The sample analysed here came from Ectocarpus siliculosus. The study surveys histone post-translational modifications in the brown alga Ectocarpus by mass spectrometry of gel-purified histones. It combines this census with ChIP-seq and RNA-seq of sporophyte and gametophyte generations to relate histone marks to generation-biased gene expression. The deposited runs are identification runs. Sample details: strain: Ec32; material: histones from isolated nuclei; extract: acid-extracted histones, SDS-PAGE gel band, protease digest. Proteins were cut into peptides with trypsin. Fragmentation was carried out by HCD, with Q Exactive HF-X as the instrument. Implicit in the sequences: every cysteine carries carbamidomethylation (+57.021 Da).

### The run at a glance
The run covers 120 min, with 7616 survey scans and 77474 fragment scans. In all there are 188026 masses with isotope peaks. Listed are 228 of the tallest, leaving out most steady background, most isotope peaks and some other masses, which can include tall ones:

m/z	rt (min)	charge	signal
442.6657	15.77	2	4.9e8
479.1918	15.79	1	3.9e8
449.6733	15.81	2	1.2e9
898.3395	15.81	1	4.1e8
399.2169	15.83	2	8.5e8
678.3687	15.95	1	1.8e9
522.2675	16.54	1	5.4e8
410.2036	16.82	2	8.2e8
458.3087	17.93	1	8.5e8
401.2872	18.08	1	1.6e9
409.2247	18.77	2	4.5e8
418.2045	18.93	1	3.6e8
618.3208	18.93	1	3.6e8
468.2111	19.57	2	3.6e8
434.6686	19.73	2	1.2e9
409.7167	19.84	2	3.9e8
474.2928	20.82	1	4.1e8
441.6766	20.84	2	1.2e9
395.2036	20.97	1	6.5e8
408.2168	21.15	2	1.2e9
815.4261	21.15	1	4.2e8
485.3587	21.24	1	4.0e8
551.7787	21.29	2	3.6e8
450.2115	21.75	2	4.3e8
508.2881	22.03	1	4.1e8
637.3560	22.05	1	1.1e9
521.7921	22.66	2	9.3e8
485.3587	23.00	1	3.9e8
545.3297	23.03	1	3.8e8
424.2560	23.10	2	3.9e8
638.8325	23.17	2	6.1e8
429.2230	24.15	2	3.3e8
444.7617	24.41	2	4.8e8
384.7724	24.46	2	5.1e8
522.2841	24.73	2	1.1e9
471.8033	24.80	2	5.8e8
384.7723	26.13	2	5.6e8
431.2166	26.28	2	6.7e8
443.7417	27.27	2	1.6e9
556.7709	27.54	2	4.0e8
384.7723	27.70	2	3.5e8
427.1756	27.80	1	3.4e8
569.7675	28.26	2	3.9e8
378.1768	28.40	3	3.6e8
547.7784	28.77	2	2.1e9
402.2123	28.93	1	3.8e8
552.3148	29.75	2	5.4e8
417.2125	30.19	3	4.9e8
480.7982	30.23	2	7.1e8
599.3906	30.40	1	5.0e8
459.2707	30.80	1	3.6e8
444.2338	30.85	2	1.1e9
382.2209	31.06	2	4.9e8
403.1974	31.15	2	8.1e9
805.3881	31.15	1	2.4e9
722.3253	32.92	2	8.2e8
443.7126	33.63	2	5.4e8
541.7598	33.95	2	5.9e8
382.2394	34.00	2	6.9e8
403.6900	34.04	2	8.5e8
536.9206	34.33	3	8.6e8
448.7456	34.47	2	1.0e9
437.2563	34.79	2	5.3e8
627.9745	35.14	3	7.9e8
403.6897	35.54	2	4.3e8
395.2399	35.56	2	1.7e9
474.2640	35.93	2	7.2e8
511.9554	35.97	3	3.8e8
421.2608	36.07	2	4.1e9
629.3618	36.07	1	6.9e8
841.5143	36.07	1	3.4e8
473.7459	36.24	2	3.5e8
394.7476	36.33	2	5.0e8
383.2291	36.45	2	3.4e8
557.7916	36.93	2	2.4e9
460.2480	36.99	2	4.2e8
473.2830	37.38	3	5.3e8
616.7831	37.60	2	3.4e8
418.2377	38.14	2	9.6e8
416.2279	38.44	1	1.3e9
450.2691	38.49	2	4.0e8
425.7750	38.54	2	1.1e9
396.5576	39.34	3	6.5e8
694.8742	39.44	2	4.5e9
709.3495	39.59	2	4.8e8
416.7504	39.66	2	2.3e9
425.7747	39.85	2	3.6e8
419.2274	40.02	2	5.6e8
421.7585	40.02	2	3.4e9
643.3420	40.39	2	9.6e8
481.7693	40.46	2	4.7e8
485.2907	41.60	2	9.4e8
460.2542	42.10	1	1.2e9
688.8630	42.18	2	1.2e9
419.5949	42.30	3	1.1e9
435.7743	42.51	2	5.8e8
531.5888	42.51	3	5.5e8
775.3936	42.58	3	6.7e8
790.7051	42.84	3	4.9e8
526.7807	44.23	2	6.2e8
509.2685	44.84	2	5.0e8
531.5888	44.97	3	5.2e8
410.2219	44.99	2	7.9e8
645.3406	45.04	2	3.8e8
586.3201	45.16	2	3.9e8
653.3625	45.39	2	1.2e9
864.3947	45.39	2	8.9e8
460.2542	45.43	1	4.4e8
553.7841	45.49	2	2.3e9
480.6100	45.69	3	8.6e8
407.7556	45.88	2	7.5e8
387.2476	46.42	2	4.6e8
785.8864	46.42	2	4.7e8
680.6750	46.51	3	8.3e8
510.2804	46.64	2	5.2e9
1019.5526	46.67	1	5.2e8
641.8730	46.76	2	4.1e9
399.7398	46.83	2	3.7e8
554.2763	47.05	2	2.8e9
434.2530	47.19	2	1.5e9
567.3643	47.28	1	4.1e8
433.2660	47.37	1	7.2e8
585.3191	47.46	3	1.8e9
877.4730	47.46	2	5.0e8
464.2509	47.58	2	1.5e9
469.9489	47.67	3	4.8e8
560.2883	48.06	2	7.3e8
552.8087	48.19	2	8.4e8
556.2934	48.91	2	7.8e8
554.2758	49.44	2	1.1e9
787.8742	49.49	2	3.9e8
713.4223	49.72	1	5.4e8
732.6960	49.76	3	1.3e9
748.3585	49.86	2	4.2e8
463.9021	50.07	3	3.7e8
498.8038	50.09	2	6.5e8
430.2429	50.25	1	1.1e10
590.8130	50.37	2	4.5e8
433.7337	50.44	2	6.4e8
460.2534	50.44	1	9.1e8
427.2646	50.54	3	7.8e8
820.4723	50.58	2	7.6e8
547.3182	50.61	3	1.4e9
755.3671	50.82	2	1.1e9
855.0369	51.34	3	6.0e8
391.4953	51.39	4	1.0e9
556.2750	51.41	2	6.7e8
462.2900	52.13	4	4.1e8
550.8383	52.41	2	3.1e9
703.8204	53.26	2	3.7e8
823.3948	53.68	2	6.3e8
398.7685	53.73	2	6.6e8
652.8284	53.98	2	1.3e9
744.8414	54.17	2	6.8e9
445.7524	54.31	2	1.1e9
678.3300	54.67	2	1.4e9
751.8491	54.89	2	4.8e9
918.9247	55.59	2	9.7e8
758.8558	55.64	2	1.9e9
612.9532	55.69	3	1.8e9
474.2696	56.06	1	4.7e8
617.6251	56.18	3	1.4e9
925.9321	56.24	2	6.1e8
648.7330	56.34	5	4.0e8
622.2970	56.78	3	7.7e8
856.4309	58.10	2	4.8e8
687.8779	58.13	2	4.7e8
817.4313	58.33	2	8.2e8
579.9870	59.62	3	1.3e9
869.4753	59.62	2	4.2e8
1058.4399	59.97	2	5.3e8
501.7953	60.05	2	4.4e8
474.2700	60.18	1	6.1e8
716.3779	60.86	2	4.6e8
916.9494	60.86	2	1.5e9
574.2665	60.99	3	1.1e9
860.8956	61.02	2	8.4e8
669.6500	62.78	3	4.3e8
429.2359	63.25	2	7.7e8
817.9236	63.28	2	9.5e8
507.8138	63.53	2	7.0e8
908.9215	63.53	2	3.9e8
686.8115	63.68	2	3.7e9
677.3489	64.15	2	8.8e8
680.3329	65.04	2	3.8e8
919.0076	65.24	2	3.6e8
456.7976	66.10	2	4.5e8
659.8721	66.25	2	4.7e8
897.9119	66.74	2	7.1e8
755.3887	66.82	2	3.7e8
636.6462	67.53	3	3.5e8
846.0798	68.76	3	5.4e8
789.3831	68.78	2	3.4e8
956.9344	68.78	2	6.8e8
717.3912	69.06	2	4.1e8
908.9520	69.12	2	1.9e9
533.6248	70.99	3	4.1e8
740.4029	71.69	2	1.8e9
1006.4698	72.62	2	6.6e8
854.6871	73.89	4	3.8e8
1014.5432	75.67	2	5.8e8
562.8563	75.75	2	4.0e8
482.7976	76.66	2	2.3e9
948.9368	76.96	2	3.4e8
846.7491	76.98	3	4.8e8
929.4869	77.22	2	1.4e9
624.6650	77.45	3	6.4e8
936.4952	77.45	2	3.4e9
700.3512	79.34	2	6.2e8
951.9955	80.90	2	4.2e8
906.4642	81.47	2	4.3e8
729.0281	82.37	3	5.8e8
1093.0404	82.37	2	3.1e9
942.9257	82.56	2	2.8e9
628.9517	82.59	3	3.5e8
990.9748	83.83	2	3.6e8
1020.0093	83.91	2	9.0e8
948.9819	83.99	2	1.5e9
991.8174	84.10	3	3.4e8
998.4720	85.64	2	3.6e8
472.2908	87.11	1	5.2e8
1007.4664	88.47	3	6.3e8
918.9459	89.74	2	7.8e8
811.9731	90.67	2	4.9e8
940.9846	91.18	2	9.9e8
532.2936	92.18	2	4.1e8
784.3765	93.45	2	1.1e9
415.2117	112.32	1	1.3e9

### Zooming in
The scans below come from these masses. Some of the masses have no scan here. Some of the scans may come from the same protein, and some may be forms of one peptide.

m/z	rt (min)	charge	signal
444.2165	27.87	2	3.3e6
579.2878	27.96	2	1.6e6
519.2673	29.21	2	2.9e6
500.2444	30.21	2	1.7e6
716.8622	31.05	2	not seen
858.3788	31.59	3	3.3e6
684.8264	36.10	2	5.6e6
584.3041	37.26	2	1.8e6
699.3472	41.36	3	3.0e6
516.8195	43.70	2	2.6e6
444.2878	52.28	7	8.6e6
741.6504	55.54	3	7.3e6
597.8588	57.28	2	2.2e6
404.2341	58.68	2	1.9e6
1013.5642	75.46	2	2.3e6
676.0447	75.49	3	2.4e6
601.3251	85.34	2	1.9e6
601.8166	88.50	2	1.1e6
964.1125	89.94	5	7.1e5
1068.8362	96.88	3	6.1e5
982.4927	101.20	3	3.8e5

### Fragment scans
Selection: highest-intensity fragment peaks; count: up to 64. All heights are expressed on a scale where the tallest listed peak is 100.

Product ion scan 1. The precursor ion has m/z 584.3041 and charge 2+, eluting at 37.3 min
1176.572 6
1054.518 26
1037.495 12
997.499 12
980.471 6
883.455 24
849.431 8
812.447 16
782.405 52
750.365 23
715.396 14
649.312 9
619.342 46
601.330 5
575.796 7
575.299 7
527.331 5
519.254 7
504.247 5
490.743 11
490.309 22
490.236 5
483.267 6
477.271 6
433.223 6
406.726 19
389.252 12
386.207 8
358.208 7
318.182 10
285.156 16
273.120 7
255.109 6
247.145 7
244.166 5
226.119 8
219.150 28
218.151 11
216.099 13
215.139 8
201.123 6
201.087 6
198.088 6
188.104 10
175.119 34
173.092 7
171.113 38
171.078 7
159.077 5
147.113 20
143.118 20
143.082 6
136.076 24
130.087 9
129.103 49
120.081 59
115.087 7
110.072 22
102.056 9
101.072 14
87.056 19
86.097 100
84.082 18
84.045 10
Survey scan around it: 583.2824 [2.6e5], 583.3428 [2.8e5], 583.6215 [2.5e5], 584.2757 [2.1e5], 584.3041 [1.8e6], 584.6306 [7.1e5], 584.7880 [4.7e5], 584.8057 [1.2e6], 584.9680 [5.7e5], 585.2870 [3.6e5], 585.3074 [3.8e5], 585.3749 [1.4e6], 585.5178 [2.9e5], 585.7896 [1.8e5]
Assigned peaks: imm E-H2O at 84.045; imm L/I at 86.097; imm N at 87.056; imm E at 102.056; imm Y at 136.076; a2 at 143.118; b2 at 171.113; y1 at 175.119; internal NT-CO at 188.104; internal NT-H2O at 198.088; internal TI at 215.139; internal NT at 216.099; internal GNT-H2O at 255.109; internal GNT at 273.120; b3 at 285.156; a4 at 358.208; b4 at 386.207; y3 at 389.252; y7-H2O^2 at 433.223; y8-NH3^2 at 490.743; y9-NH3^2 at 519.254; precursor-H2O^2 at 575.299; precursor-NH3^2 at 575.796; y5-H2O at 601.330; y5 at 619.342; y6 at 782.405; y7 at 883.455; y8-NH3 at 980.471; y8 at 997.499; y9-NH3 at 1037.495; y9 at 1054.518
Candidate sequences: {"LGNTYETTIR": "very high, 99%"}
Protein: AAA+ ATPase domain-containing protein (Esi_0002_0196, D7FQ72)

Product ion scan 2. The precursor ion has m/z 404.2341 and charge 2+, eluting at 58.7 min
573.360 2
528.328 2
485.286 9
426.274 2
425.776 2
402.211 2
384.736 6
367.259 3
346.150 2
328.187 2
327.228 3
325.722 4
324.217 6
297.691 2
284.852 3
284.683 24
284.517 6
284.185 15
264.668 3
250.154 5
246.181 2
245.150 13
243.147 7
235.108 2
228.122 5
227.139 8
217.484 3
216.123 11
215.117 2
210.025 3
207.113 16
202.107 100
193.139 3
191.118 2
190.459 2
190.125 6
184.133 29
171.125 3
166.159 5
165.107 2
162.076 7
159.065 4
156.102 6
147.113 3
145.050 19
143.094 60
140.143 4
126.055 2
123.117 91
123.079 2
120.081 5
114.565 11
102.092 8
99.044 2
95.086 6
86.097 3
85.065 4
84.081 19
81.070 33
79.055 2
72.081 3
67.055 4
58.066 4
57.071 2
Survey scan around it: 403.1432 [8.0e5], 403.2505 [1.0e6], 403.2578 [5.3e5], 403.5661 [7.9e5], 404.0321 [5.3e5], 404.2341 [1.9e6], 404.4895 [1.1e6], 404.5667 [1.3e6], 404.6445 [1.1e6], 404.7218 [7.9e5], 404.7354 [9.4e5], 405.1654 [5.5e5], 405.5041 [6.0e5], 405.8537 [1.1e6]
Assigned peaks: imm V at 72.081; imm K-NH3 at 84.081; imm L/I at 86.097; imm F at 120.081; y1 at 147.113; a2 at 207.113; b2 at 235.108; y2 at 246.181; y5 at 573.360
Candidate sequences: {"SFLDVVK": "high, 85%", "something unlisted": "very low, 15%"}
Protein: HTH La-type RNA-binding domain-containing protein (Esi_0314_0021, D8LL21)

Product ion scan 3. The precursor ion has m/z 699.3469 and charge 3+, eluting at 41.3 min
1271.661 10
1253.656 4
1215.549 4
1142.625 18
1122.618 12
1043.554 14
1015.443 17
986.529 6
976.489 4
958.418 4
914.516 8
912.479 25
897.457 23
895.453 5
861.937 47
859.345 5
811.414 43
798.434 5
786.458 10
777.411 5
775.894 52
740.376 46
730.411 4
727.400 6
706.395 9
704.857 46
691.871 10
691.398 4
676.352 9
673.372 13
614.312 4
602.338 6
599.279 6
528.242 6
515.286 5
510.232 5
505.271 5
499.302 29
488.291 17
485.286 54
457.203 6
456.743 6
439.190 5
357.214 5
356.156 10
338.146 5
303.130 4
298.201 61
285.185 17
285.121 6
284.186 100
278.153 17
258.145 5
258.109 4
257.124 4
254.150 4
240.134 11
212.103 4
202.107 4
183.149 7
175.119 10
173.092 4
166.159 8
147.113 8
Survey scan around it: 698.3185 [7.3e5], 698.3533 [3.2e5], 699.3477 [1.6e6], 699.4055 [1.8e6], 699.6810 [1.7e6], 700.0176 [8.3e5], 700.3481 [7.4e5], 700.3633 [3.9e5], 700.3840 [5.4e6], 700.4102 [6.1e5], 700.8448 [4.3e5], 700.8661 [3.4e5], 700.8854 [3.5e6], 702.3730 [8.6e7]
Assigned peaks: y1 at 175.119; internal AAGG at 257.124; internal AGE at 258.109; b4-H2O at 285.121; b4 at 303.130; b5-H2O at 356.156; b6-H2O at 457.203; b7-H2O at 528.242; b8-H2O at 599.279; y13^2 at 676.352; y14^2 at 704.857; y6-NH3 at 706.395; y15^2 at 740.376; y16^2 at 775.894; y17^2 at 811.414; y18^2 at 861.937; y19^2 at 897.457; y21^2 at 976.489
Candidate sequences: {"GSGTATAAAGGGAGEWAPPRPTR": "high, 90%"}
Protein: HTH La-type RNA-binding domain-containing protein (Esi_0314_0021, D8LL21)

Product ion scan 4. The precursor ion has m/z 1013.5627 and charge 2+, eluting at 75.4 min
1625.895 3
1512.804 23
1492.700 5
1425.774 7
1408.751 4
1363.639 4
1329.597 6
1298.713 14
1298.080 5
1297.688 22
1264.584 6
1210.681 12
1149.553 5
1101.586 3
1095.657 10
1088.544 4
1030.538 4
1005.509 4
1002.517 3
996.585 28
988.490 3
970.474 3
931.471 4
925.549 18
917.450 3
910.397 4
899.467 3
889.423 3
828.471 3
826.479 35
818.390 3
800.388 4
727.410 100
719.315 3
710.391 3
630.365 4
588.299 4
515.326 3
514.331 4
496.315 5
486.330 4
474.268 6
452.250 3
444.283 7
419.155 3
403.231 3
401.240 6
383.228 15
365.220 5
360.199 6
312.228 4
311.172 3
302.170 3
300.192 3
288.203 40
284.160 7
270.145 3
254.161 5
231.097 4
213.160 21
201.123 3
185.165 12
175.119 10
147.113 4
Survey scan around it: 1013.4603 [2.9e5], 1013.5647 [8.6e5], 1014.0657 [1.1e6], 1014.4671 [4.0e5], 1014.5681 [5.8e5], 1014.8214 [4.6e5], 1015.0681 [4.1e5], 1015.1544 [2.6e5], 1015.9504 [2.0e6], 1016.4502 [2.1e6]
Assigned peaks: y1 at 175.119; a2 at 185.165; internal LS at 201.123; b2 at 213.160; internal STL-H2O at 284.160; y2 at 288.203; b3 at 300.192; internal STL at 302.170; b4-H2O at 383.228; b4 at 401.240; y3 at 403.231; y4 at 474.268; b5-H2O at 496.315; y7-NH3 at 710.391; y7 at 727.410; y8 at 826.479; y9 at 925.549; b9 at 931.471; y10 at 996.585; b10 at 1030.538; y11 at 1095.657; b11 at 1101.586; y12 at 1210.681; y14-NH3 at 1408.751; y14 at 1425.774; y15 at 1512.804; y16 at 1625.895
Candidate sequences: {"IVSTLSQSDVAVVPGVADIR": "very high, 99%"}
Protein: HTH La-type RNA-binding domain-containing protein (Esi_0314_0021, D8LL21)

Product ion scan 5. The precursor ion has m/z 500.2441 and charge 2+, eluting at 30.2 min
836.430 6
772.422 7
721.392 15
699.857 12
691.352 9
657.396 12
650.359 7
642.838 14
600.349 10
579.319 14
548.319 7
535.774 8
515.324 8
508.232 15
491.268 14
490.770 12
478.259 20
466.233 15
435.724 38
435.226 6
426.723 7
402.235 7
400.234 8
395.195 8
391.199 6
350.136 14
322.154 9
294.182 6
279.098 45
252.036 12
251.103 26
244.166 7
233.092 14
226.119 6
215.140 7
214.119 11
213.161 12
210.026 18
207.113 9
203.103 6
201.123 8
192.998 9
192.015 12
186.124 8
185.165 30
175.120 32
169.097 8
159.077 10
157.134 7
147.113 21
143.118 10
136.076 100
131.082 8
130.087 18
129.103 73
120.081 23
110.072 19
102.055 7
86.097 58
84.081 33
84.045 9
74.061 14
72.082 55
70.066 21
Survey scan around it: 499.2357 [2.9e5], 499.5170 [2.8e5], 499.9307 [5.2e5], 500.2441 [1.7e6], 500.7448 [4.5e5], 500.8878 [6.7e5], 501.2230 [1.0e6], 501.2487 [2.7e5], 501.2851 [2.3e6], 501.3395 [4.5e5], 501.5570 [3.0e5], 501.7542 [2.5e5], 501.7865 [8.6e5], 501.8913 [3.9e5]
Assigned peaks: imm T at 74.061; imm K-NH3 at 84.081; imm L/I at 86.097; y1-H2O at 129.103; y1-NH3 at 130.087; imm Y at 136.076; y1 at 147.113; a2 at 251.103; b2 at 279.098; b3 at 350.136; y3 at 395.195; y4-CH4SO at 402.235; y4 at 466.233; y5 at 579.319; y6 at 650.359; y7-CH4SO at 657.396; y7 at 721.392; y8-CH4SO at 772.422
Candidate sequences: {"YDAALAM[Oxidation]TK": "very high, 99%"}
Protein: AAA+ ATPase domain-containing protein (Esi_0002_0196, D7FQ72)

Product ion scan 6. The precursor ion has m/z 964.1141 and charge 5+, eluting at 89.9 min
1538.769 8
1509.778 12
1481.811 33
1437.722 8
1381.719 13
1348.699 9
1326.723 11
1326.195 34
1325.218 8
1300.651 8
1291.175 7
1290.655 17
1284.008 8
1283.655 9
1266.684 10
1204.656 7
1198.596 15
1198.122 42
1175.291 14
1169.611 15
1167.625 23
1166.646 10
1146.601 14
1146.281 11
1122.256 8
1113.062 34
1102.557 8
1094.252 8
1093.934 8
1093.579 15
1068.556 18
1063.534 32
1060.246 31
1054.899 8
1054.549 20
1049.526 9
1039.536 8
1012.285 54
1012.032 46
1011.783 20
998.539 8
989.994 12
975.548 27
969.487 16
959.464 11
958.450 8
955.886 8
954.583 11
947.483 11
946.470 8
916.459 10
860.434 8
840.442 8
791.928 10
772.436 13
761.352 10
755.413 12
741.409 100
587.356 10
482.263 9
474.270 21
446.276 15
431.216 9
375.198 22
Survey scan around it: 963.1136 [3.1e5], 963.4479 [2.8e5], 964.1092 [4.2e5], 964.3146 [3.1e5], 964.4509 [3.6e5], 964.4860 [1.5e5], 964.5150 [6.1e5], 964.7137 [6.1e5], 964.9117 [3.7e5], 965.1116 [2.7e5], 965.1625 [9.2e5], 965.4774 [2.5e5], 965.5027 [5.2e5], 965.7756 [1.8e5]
Assigned peaks: none made
Candidate sequences: none found

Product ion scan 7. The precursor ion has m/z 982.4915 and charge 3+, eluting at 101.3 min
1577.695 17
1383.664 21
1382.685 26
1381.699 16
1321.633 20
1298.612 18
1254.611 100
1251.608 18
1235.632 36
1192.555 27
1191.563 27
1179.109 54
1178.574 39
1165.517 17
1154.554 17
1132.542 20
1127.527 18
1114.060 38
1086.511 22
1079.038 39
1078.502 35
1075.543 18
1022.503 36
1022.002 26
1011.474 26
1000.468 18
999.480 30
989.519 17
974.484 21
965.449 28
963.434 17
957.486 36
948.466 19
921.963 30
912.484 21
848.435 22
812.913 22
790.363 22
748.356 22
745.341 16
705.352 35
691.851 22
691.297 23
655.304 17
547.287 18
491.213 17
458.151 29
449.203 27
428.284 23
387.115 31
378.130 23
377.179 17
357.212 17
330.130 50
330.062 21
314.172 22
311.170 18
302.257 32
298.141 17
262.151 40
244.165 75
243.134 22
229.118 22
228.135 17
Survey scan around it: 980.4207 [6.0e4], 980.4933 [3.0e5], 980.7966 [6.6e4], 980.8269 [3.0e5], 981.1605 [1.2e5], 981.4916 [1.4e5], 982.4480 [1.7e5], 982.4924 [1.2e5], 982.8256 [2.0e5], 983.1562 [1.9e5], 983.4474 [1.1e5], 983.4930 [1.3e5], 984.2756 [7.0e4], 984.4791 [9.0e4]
Assigned peaks: internal LE at 243.134; y2 at 244.165; b3 at 330.130; internal DDF at 378.130; y4 at 428.284; internal DDFL at 491.213; y17^2 at 691.851; b7 at 790.363; y19^2 at 812.913; y20^2 at 848.435; y21^2 at 921.963; y22-H2O^2 at 948.466; y22^2 at 957.486; y13 at 999.480; y23^2 at 1022.002; b20-NH3^2 at 1022.503; b22-H2O^2 at 1079.038; y14 at 1086.511; y25^2 at 1114.060; y26^2 at 1178.574; y16 at 1254.611; b12 at 1321.633; y17 at 1382.685
Candidate sequences: {"VDDFLEALEAFALEKPASGGGGGGGGDALPK": "very high, 99%"}
Protein: a variant or close relative of AAA+ ATPase domain-containing protein (Esi_0002_0196, D7FQ72)

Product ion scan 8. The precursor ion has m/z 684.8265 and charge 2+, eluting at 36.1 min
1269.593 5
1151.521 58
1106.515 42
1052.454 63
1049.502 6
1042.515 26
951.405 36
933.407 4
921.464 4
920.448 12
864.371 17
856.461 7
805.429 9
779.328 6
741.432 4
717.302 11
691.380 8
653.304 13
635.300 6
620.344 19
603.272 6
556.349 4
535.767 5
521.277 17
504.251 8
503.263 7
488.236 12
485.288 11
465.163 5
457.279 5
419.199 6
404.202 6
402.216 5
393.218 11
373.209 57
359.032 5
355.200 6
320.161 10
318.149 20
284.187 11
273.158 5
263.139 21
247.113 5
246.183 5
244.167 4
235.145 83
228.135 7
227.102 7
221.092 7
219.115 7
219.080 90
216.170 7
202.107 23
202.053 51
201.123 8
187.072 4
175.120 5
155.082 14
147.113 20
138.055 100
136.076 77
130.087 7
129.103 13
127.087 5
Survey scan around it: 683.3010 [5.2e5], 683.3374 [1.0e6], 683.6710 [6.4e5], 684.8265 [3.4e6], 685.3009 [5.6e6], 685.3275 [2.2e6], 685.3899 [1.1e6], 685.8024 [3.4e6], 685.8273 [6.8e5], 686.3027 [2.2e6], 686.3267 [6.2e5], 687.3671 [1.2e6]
Assigned peaks: y1-H2O at 129.103; y1-NH3 at 130.087; imm Y at 136.076; y1 at 147.113; a2 at 235.145; y2 at 246.183; b2 at 263.139; b3 at 320.161; y3 at 393.218; y4-CH4SO at 457.279; internal YGED at 465.163; y4-H2O at 503.263; y4-NH3 at 504.251; y4 at 521.277; y5-CH4SO at 556.349; y5 at 620.344; y11^2 at 635.300; y6 at 691.380; y7-CH4SO at 741.432; y7 at 805.429; y8 at 920.448; y10-CH4SO at 1042.515; y9 at 1049.502; y10 at 1106.515; y11 at 1269.593
Candidate sequences: {"VYGEDNAVQM[Oxidation]VK": "very high, 99%"}
Protein: Uncharacterized protein (Esi_0035_0155, D7FYY7)
Looks chimeric with: AM[Oxidation]VTSFNDDPEK/2 at m/z 685.30, with b2 at 219.080; b3 at 318.149; y3 at 373.209; b4 at 419.199; y4 at 488.236; y6 at 717.302; y7 at 864.371; y8 at 951.405; y9 at 1052.454; y10 at 1151.521

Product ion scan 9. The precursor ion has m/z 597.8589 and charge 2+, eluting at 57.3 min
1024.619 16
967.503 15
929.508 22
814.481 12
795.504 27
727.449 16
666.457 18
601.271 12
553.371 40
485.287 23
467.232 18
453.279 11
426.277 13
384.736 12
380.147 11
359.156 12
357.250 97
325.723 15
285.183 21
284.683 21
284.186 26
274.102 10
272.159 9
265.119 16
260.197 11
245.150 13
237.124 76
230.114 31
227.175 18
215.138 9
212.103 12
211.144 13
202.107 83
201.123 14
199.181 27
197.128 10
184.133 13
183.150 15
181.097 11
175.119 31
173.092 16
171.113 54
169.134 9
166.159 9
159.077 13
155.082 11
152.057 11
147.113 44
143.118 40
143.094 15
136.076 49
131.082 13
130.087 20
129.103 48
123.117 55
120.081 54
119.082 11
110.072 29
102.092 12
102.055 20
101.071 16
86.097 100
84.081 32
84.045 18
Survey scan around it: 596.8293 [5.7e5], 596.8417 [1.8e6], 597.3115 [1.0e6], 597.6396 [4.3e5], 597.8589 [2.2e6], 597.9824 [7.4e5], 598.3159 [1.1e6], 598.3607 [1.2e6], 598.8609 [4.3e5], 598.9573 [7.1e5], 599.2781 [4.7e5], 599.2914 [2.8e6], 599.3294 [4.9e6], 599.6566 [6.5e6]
Assigned peaks: imm E-H2O at 84.045; imm K-NH3 at 84.081; imm L/I at 86.097; imm Q at 101.071; imm E at 102.055; y1-H2O at 129.103; y1-NH3 at 130.087; a2 at 143.118; y1 at 147.113; b2 at 171.113; y2 at 260.197; b3 at 272.159; y3 at 357.250; internal TQE at 359.156; y8-H2O^2 at 453.279; y5 at 553.371; y6 at 666.457; y7 at 795.504
Candidate sequences: {"VATQELPVPLK": "very high, 99%"}
Protein: AAA+ ATPase domain-containing protein (Esi_0002_0196, D7FQ72)

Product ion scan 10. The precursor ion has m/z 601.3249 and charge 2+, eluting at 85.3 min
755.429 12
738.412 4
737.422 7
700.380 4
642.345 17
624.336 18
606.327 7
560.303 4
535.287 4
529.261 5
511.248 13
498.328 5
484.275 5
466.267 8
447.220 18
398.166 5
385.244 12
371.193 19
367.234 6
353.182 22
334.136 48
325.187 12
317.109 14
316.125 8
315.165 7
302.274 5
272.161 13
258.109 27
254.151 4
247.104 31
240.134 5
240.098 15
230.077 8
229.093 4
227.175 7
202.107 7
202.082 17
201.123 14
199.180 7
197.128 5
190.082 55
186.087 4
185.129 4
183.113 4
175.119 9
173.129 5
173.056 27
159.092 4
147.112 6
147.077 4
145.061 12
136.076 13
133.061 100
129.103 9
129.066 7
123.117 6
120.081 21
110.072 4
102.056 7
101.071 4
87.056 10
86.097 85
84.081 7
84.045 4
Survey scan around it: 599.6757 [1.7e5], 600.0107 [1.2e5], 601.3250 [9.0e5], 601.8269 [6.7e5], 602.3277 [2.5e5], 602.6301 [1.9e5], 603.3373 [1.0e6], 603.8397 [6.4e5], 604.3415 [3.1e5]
Assigned peaks: imm E-H2O at 84.045; imm L/I at 86.097; imm N at 87.056; imm Q at 101.071; a1 at 102.056; y1 at 133.061; internal SG at 145.061; y2-NH3 at 173.056; internal LS-CO at 173.129; internal LS-H2O at 183.113; internal AI at 185.129; y2 at 190.082; internal IL-CO at 199.180; internal LS at 201.123; internal SGG at 202.082; internal IL at 227.175; y3-H2O at 229.093; y3-NH3 at 230.077; b2-H2O at 240.098; y3 at 247.104; internal LSA-H2O at 254.151; b2 at 258.109; internal LSA at 272.161; internal ISGG at 315.165; y4-H2O at 316.125; y4-NH3 at 317.109; y4 at 334.136; b3-H2O at 353.182; b3 at 371.193; internal ILSA at 385.244; y5 at 447.220; b4-H2O at 466.267; b4 at 484.275; y6 at 560.303; b6-H2O at 624.336; b6 at 642.345; b7-H2O at 737.422; b7 at 755.429
Candidate sequences: {"EQILSAIISGGN": "very high, 99%"}
Protein: Uncharacterized protein (Esi_0035_0155, D7FYY7)

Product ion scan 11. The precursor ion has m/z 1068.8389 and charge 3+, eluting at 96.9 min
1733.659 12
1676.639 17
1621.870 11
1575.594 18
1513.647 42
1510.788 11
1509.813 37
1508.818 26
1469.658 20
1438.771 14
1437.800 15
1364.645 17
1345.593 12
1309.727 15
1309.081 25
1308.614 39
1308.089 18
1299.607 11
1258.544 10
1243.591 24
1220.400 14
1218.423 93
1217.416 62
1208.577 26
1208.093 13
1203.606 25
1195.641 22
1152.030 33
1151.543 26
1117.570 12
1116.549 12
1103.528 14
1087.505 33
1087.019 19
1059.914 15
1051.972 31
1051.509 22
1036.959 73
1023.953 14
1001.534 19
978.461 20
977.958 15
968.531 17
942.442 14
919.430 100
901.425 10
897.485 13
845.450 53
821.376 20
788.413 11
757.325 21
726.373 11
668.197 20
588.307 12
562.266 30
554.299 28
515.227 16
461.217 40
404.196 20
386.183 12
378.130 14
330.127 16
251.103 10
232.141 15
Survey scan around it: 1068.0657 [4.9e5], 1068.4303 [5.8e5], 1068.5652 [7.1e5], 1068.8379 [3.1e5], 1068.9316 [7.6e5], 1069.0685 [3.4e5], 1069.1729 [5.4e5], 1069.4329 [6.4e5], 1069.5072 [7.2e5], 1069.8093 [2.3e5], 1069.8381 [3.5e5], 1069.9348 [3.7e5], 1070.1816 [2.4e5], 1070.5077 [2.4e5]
Assigned peaks: y2 at 232.141; b3 at 330.127; internal DDF at 378.130; y5-NH3 at 386.183; y23^2 at 757.325; y24^2 at 821.376; y26^2 at 942.442; y27^2 at 977.958; y27^2 isotope at 978.461; y28^2 at 1051.509; y29^2 at 1087.019; b10 at 1103.528; b23^2 at 1116.549; y30^2 at 1151.543; y31^2 at 1208.093; y32^2 at 1243.591; y20 at 1258.544; y33-NH3^2 at 1299.607; y33^2 at 1308.089; y34^2 at 1364.645; y23 at 1513.647
Candidate sequences: {"VDDFLEALEAFALEKPASGGGGGGGGGGGGGGGGGGGR": "high, 90%"}
Protein: AAA+ ATPase domain-containing protein (Esi_0002_0196, D7FQ72)

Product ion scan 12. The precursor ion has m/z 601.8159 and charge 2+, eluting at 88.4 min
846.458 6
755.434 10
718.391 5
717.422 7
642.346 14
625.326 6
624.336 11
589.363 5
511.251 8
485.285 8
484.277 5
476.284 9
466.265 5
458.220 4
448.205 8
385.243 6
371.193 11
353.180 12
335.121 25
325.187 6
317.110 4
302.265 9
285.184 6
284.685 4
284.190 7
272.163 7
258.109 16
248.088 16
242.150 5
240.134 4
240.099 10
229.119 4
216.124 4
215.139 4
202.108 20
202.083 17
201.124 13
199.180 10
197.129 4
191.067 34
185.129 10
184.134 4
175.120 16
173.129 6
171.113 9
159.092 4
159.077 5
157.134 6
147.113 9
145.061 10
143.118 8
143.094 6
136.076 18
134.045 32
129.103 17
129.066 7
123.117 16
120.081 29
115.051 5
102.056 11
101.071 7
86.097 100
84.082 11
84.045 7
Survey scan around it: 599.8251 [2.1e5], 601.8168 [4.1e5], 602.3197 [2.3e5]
Compared with scan 10, the neutral mass is about 0.98 Da heavier. Recurring here: that scan's b2, b3, b4, b6 and b7. Shifted by that mass: scan 10's y1 to 134.045, y2 to 191.067, y3 to 248.088, y4 to 335.121, y5 to 448.205.
Assigned peaks: imm E-H2O at 84.045; imm L/I at 86.097; imm Q at 101.071; a1 at 102.056; internal GG at 115.051; y1 at 134.045; internal SG at 145.061; internal AI-CO at 157.134; internal SA at 159.077; internal LS-CO at 173.129; internal AI at 185.129; y2 at 191.067; internal LS at 201.124; internal SGG at 202.083; b2-H2O at 240.099; internal QI at 242.150; y3 at 248.088; b2 at 258.109; internal LSA at 272.163; y4-H2O at 317.110; y4 at 335.121; b3-H2O at 353.180; b3 at 371.193; internal ILSA at 385.243; y5 at 448.205; b4-H2O at 466.265; b4 at 484.277; b6-H2O at 624.336; b6-NH3 at 625.326; b6 at 642.346; b7 at 755.434
Candidate sequences: {"EQILSAIISGGN[Deamidated]": "very high, 99%"}
Protein: Uncharacterized protein (Esi_0035_0155, D7FYY7)

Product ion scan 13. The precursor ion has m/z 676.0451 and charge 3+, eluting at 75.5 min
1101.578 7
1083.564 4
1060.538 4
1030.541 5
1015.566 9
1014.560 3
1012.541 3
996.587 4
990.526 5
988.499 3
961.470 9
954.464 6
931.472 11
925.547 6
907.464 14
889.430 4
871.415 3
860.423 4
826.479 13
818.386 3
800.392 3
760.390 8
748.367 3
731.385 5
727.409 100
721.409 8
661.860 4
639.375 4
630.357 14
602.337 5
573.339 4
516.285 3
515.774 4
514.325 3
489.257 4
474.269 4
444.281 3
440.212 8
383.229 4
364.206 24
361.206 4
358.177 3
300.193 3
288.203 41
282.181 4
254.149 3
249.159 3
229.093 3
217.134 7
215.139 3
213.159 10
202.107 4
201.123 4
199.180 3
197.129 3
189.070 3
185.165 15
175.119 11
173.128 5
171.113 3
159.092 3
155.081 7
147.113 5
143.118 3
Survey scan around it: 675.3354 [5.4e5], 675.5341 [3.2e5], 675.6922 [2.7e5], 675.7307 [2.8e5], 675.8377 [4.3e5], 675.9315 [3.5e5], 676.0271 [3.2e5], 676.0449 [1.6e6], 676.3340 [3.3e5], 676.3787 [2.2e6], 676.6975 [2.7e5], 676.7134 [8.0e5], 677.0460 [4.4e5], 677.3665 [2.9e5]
The same neutral mass as scan 4, in a different charge state and at about the same time. The peaks in common include that scan's b11, y1, y2, y4, y7, y8, y9 and y10.
Assigned peaks: internal VA-CO at 143.118; internal PG at 155.081; internal VA at 171.113; internal LS-CO at 173.128; y1 at 175.119; a2 at 185.165; internal VP at 197.129; internal LS at 201.123; b2 at 213.159; internal TL at 215.139; internal VPG at 254.149; b3-H2O at 282.181; y2 at 288.203; b3 at 300.193; y7^2 at 364.206; b4-H2O at 383.229; internal PGVAD at 440.212; y4 at 474.269; b5 at 514.325; y5 at 573.339; y6 at 630.357; y7 at 727.409; y8 at 826.479; y9 at 925.547; b9 at 931.472; y10 at 996.587; b10 at 1030.541; b11-H2O at 1083.564; b11 at 1101.578
Candidate sequences: {"IVSTLSQSDVAVVPGVADIR": "very high, 99%"}
Protein: HTH La-type RNA-binding domain-containing protein (Esi_0314_0021, D8LL21)

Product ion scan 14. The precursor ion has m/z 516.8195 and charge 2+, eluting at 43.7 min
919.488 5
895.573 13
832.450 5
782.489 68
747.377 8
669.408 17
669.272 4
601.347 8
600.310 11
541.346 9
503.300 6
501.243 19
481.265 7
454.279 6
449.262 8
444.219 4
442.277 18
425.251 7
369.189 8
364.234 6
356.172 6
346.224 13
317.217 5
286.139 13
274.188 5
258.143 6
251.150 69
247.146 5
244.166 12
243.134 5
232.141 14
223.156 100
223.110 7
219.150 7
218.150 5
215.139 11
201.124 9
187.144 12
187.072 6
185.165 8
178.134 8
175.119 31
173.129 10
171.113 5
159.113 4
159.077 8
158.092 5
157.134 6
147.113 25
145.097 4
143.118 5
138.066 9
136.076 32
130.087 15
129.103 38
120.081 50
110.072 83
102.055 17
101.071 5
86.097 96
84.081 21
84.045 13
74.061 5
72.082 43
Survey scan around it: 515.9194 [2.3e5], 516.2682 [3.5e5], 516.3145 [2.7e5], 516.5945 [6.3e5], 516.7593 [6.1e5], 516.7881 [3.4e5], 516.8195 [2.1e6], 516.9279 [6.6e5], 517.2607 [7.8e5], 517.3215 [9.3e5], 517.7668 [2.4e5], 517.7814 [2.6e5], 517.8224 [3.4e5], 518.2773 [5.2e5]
Assigned peaks: imm V at 72.082; imm Q-NH3 at 84.045; imm L/I at 86.097; imm Q at 101.071; imm H at 110.072; internal LG-CO at 143.118; y1-NH3 at 158.092; internal LG at 171.113; y1 at 175.119; a2 at 223.156; y2 at 232.141; b2 at 251.150; b3-H2O at 346.224; b3 at 364.234; y4-NH3 at 425.251; y4 at 442.277; y5 at 541.346; y6 at 669.408; y7 at 782.489; y8 at 895.573
Candidate sequences: {"HIIQVPLGR": "very high, 99%"}
Protein: AAA+ ATPase domain-containing protein (Esi_0002_0196, D7FQ72)
Looks chimeric with: ADVFVGPDGR/2 at m/z 516.76, with b2 at 187.072; b3 at 286.139; y4 at 444.219; y5 at 501.243; y6 at 600.310; y7 at 747.377

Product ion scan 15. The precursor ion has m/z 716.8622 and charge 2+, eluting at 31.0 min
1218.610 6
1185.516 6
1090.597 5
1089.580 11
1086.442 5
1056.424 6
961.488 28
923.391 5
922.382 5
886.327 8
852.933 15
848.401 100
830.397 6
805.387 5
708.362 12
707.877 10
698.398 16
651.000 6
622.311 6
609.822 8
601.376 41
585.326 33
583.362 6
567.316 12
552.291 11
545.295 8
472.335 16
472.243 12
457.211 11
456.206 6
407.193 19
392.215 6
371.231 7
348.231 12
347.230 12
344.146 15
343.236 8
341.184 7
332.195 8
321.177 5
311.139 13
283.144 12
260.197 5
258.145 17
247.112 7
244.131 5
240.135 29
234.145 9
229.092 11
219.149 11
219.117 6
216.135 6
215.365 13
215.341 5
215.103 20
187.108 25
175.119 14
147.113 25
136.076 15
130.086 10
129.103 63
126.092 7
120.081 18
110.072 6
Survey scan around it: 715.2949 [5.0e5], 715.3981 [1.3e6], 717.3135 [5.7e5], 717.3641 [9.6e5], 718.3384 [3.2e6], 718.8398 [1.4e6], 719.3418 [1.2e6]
Assigned peaks: y1-H2O at 129.103; y1-NH3 at 130.086; y1 at 147.113; a2 at 187.108; b2 at 215.103; y2-H2O at 216.135; y2 at 234.145; internal EK-H2O at 240.135; internal EK at 258.145; y3 at 321.177; b3 at 344.146; internal EKL at 371.231; y4 at 392.215; b4 at 472.243; y10^2 at 545.295; b5-H2O at 567.316; b5 at 585.326; y11^2 at 609.822; y6 at 622.311; y8-H2O at 830.397; y8 at 848.401; y9 at 961.488; y10 at 1089.580
Candidate sequences: {"DVEKLPETEASSK": "very high, 99%"}
Protein: AAA+ ATPase domain-containing protein (Esi_0002_0196, D7FQ72)

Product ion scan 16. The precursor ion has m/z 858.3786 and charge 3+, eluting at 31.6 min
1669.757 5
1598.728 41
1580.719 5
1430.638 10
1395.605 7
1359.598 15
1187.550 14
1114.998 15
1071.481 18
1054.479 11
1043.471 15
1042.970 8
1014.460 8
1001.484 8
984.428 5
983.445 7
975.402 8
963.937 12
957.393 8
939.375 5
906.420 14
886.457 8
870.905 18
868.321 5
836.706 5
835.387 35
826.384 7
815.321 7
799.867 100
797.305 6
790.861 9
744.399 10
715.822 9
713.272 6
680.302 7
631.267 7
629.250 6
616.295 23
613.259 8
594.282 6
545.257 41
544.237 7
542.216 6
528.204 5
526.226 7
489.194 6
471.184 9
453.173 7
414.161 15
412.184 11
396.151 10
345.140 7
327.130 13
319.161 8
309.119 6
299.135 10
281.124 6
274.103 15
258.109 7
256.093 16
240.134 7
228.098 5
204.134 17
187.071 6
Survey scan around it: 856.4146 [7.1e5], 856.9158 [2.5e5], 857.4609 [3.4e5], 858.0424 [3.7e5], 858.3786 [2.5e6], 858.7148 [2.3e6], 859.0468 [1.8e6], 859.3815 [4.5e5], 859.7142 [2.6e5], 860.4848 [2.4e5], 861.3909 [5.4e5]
Assigned peaks: b2 at 187.071; y2 at 204.134; internal AAP at 240.134; b3-H2O at 256.093; internal DAA at 258.109; b3 at 274.103; y3 at 319.161; b4-H2O at 327.130; b4 at 345.140; internal PAAGD at 412.184; b5-H2O at 414.161; b6-H2O at 471.184; b6 at 489.194; b7-H2O at 528.204; y5 at 545.257; y12^2 at 594.282; y6 at 616.295; b8-H2O at 629.250; y14^2 at 680.302; y15^2 at 715.822; y17-H2O^2 at 790.861; y17^2 at 799.867; b10-H2O at 815.321; y18-H2O^2 at 826.384; y18^2 at 835.387; y19^2 at 870.905; y9 at 886.457; y20^2 at 906.420; b12-H2O at 957.393; y21^2 at 963.937; b12 at 975.402; y10 at 1001.484; y22^2 at 1014.460; y23^2 at 1042.970; y23^2 isotope at 1043.471; y24^2 at 1071.481; y25^2 at 1114.998; y12 at 1187.550; y14 at 1359.598; y15 at 1430.638; y17-H2O at 1580.719; y17 at 1598.728; y18 at 1669.757
Candidate sequences: {"EGSASGGTDAAAPAAGDGEDAAKAPEDGK": "very high, 99%"}
Protein: HTH La-type RNA-binding domain-containing protein (Esi_0314_0021, D8LL21)

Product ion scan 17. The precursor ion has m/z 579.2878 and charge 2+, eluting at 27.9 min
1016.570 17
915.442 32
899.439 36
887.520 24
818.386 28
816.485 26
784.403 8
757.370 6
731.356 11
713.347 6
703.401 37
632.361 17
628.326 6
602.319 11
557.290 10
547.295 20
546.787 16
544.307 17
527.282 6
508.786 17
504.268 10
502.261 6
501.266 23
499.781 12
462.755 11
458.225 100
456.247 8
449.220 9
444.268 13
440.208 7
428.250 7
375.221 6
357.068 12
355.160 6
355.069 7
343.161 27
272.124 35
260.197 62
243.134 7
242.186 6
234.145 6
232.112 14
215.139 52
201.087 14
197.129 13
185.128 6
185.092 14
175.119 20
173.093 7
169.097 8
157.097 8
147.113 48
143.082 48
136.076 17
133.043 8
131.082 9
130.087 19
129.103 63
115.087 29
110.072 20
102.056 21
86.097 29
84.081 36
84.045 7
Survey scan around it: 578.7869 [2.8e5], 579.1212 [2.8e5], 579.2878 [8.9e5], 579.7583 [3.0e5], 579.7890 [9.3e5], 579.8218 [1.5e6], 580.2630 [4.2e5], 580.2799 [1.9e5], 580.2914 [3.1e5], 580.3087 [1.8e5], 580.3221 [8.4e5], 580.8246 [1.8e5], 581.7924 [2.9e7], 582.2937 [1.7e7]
Assigned peaks: imm E-H2O at 84.045; imm K-NH3 at 84.081; imm L/I at 86.097; a1 at 102.056; y1-H2O at 129.103; y1-NH3 at 130.087; y1 at 147.113; a2 at 215.139; b2 at 243.134; internal PQE at 355.160; y8-H2O^2 at 449.220; y8^2 at 458.225; y4 at 501.266; y5 at 602.319; y6-H2O at 713.347; y6 at 731.356; y7 at 818.386; y8 at 915.442
Candidate sequences: {"EIPSETPQEK": "very high, 99%"}
Protein: HTH La-type RNA-binding domain-containing protein (Esi_0314_0021, D8LL21)
Looks chimeric with: AAEALAKEDLK/2 at m/z 579.82, with b2 at 143.082; y2 at 260.197; b3 at 272.124; b4 at 343.161; y3 at 375.221; b5 at 456.247; y4 at 504.268; b6 at 527.282; y5 at 632.361; y6 at 703.401; y7 at 816.485; y8 at 887.520

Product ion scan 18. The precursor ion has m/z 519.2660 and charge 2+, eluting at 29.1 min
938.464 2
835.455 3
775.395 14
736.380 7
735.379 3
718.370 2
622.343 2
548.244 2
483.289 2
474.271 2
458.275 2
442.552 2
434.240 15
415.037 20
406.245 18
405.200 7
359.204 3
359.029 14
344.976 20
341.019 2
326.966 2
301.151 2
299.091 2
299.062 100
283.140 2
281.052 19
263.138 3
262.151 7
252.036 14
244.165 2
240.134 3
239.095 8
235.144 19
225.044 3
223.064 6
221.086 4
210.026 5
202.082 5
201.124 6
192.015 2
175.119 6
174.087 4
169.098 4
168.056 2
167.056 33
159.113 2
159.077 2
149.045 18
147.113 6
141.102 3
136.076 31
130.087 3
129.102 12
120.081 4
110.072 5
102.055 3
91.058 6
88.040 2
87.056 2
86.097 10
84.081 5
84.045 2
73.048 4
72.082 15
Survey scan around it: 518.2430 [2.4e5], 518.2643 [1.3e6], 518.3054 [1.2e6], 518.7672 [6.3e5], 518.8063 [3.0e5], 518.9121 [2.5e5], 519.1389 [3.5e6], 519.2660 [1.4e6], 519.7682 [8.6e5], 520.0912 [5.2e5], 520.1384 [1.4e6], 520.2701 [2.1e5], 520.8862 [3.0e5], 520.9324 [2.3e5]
Assigned peaks: imm V at 72.082; imm Q-NH3 at 84.045; imm K-NH3 at 84.081; imm L/I at 86.097; imm D at 88.040; y1-H2O at 129.102; y1-NH3 at 130.087; imm Y at 136.076; y1 at 147.113; a2 at 235.144; b2 at 263.138; y7 at 718.370; y8 at 775.395; y9 at 938.464
Candidate sequences: {"VYGGSADQLK": "high, 90%"}
Protein: AAA+ ATPase domain-containing protein (Esi_0002_0196, D7FQ72)

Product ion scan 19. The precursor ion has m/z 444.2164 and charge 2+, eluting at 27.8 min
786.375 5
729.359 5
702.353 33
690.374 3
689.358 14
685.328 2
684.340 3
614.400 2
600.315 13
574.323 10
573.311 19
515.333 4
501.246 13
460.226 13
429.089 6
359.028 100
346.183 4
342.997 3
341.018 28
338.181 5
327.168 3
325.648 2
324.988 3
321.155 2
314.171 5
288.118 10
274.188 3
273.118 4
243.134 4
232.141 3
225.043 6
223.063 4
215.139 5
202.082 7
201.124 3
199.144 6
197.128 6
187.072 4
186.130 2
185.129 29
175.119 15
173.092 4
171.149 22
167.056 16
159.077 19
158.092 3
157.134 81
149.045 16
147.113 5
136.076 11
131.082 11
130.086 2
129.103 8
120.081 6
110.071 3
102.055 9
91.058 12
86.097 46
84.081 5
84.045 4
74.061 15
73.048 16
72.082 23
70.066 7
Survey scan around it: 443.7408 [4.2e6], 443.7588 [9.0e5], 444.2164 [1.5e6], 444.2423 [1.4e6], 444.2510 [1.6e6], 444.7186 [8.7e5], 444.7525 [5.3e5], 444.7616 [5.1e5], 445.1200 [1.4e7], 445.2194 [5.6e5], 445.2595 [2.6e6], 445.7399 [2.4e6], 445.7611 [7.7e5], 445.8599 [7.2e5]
Assigned peaks: imm V at 72.082; a1 at 74.061; imm E-H2O at 84.045; imm E at 102.055; a2 at 131.082; imm Y at 136.076; y1-NH3 at 158.092; b2 at 159.077; y1 at 175.119; b3 at 288.118; y2-NH3 at 321.155; y2 at 338.181; y3 at 501.246; y4 at 600.315; y5 at 729.359; y6 at 786.375
Candidate sequences: {"TGEVYYR": "very high, 99%"}
Protein: Similar to neural cell expressed, developmentally down-regulated 4 isoform 2 (Esi_0004_0230, D8LMI8)
Looks chimeric with: AIELNNGR/2 at m/z 443.74, with b2 at 185.129; y2 at 232.141; b3 at 314.171; y3 at 346.183; y4 at 460.226; y5 at 573.311; y6 at 702.353

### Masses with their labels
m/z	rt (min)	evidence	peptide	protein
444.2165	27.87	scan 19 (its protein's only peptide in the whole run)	TGEVYYR	Similar to neural cell expressed, developmentally down-regulated 4 isoform 2 (D8LMI8) (rests on one peptide)
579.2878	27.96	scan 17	EIPSETPQEK	HTH La-type RNA-binding domain-containing protein (D8LL21)
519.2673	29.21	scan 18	VYGGSADQLK	AAA+ ATPase domain-containing protein (D7FQ72)
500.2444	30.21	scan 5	YDAALAM[Oxidation]TK	AAA+ ATPase domain-containing protein (D7FQ72)
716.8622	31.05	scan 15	DVEKLPETEASSK	AAA+ ATPase domain-containing protein (D7FQ72)
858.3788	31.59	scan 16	EGSASGGTDAAAPAAGDGEDAAKAPEDGK	HTH La-type RNA-binding domain-containing protein (D8LL21)
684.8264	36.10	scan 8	VYGEDNAVQM[Oxidation]VK	Uncharacterized protein (D7FYY7)
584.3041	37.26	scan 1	LGNTYETTIR	AAA+ ATPase domain-containing protein (D7FQ72)
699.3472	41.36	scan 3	GSGTATAAAGGGAGEWAPPRPTR	HTH La-type RNA-binding domain-containing protein (D8LL21)
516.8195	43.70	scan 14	HIIQVPLGR	AAA+ ATPase domain-containing protein (D7FQ72)
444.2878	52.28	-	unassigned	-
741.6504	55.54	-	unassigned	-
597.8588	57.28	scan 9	VATQELPVPLK	AAA+ ATPase domain-containing protein (D7FQ72)
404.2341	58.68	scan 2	SFLDVVK	HTH La-type RNA-binding domain-containing protein (D8LL21)
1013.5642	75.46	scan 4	IVSTLSQSDVAVVPGVADIR	HTH La-type RNA-binding domain-containing protein (D8LL21)
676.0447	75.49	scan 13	IVSTLSQSDVAVVPGVADIR	HTH La-type RNA-binding domain-containing protein (D8LL21)
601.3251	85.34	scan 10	EQILSAIISGGN	Uncharacterized protein (D7FYY7)
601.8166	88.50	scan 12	EQILSAIISGGN[Deamidated]	Uncharacterized protein (D7FYY7)
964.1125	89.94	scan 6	unassigned	-
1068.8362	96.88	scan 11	VDDFLEALEAFALEKPASGGGGGGGGGGGGGGGGGGGR	AAA+ ATPase domain-containing protein (D7FQ72)
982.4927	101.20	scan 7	VDDFLEALEAFALEKPASGGGGGGGGDALPK	a variant or close relative of AAA+ ATPase domain-containing protein (D7FQ72)

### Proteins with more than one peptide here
- Scans 1, 5, 7, 9, 11, 14, 15 and 18: 8 peptides of AAA+ ATPase domain-containing protein (Esi_0002_0196, D7FQ72) or of its close relatives.
- Scans 2, 3, 4, 13, 16 and 17: 5 peptides of HTH La-type RNA-binding domain-containing protein (Esi_0314_0021, D8LL21). These scans cover residues 155-164, 418-437, 578-600, 705-733 and 758-764 of its 871 residues.
- Scans 8, 10 and 12: 2 peptides of Uncharacterized protein (Esi_0035_0155, D7FYY7). These scans cover residues 90-101 and 197-208 of its 208 residues.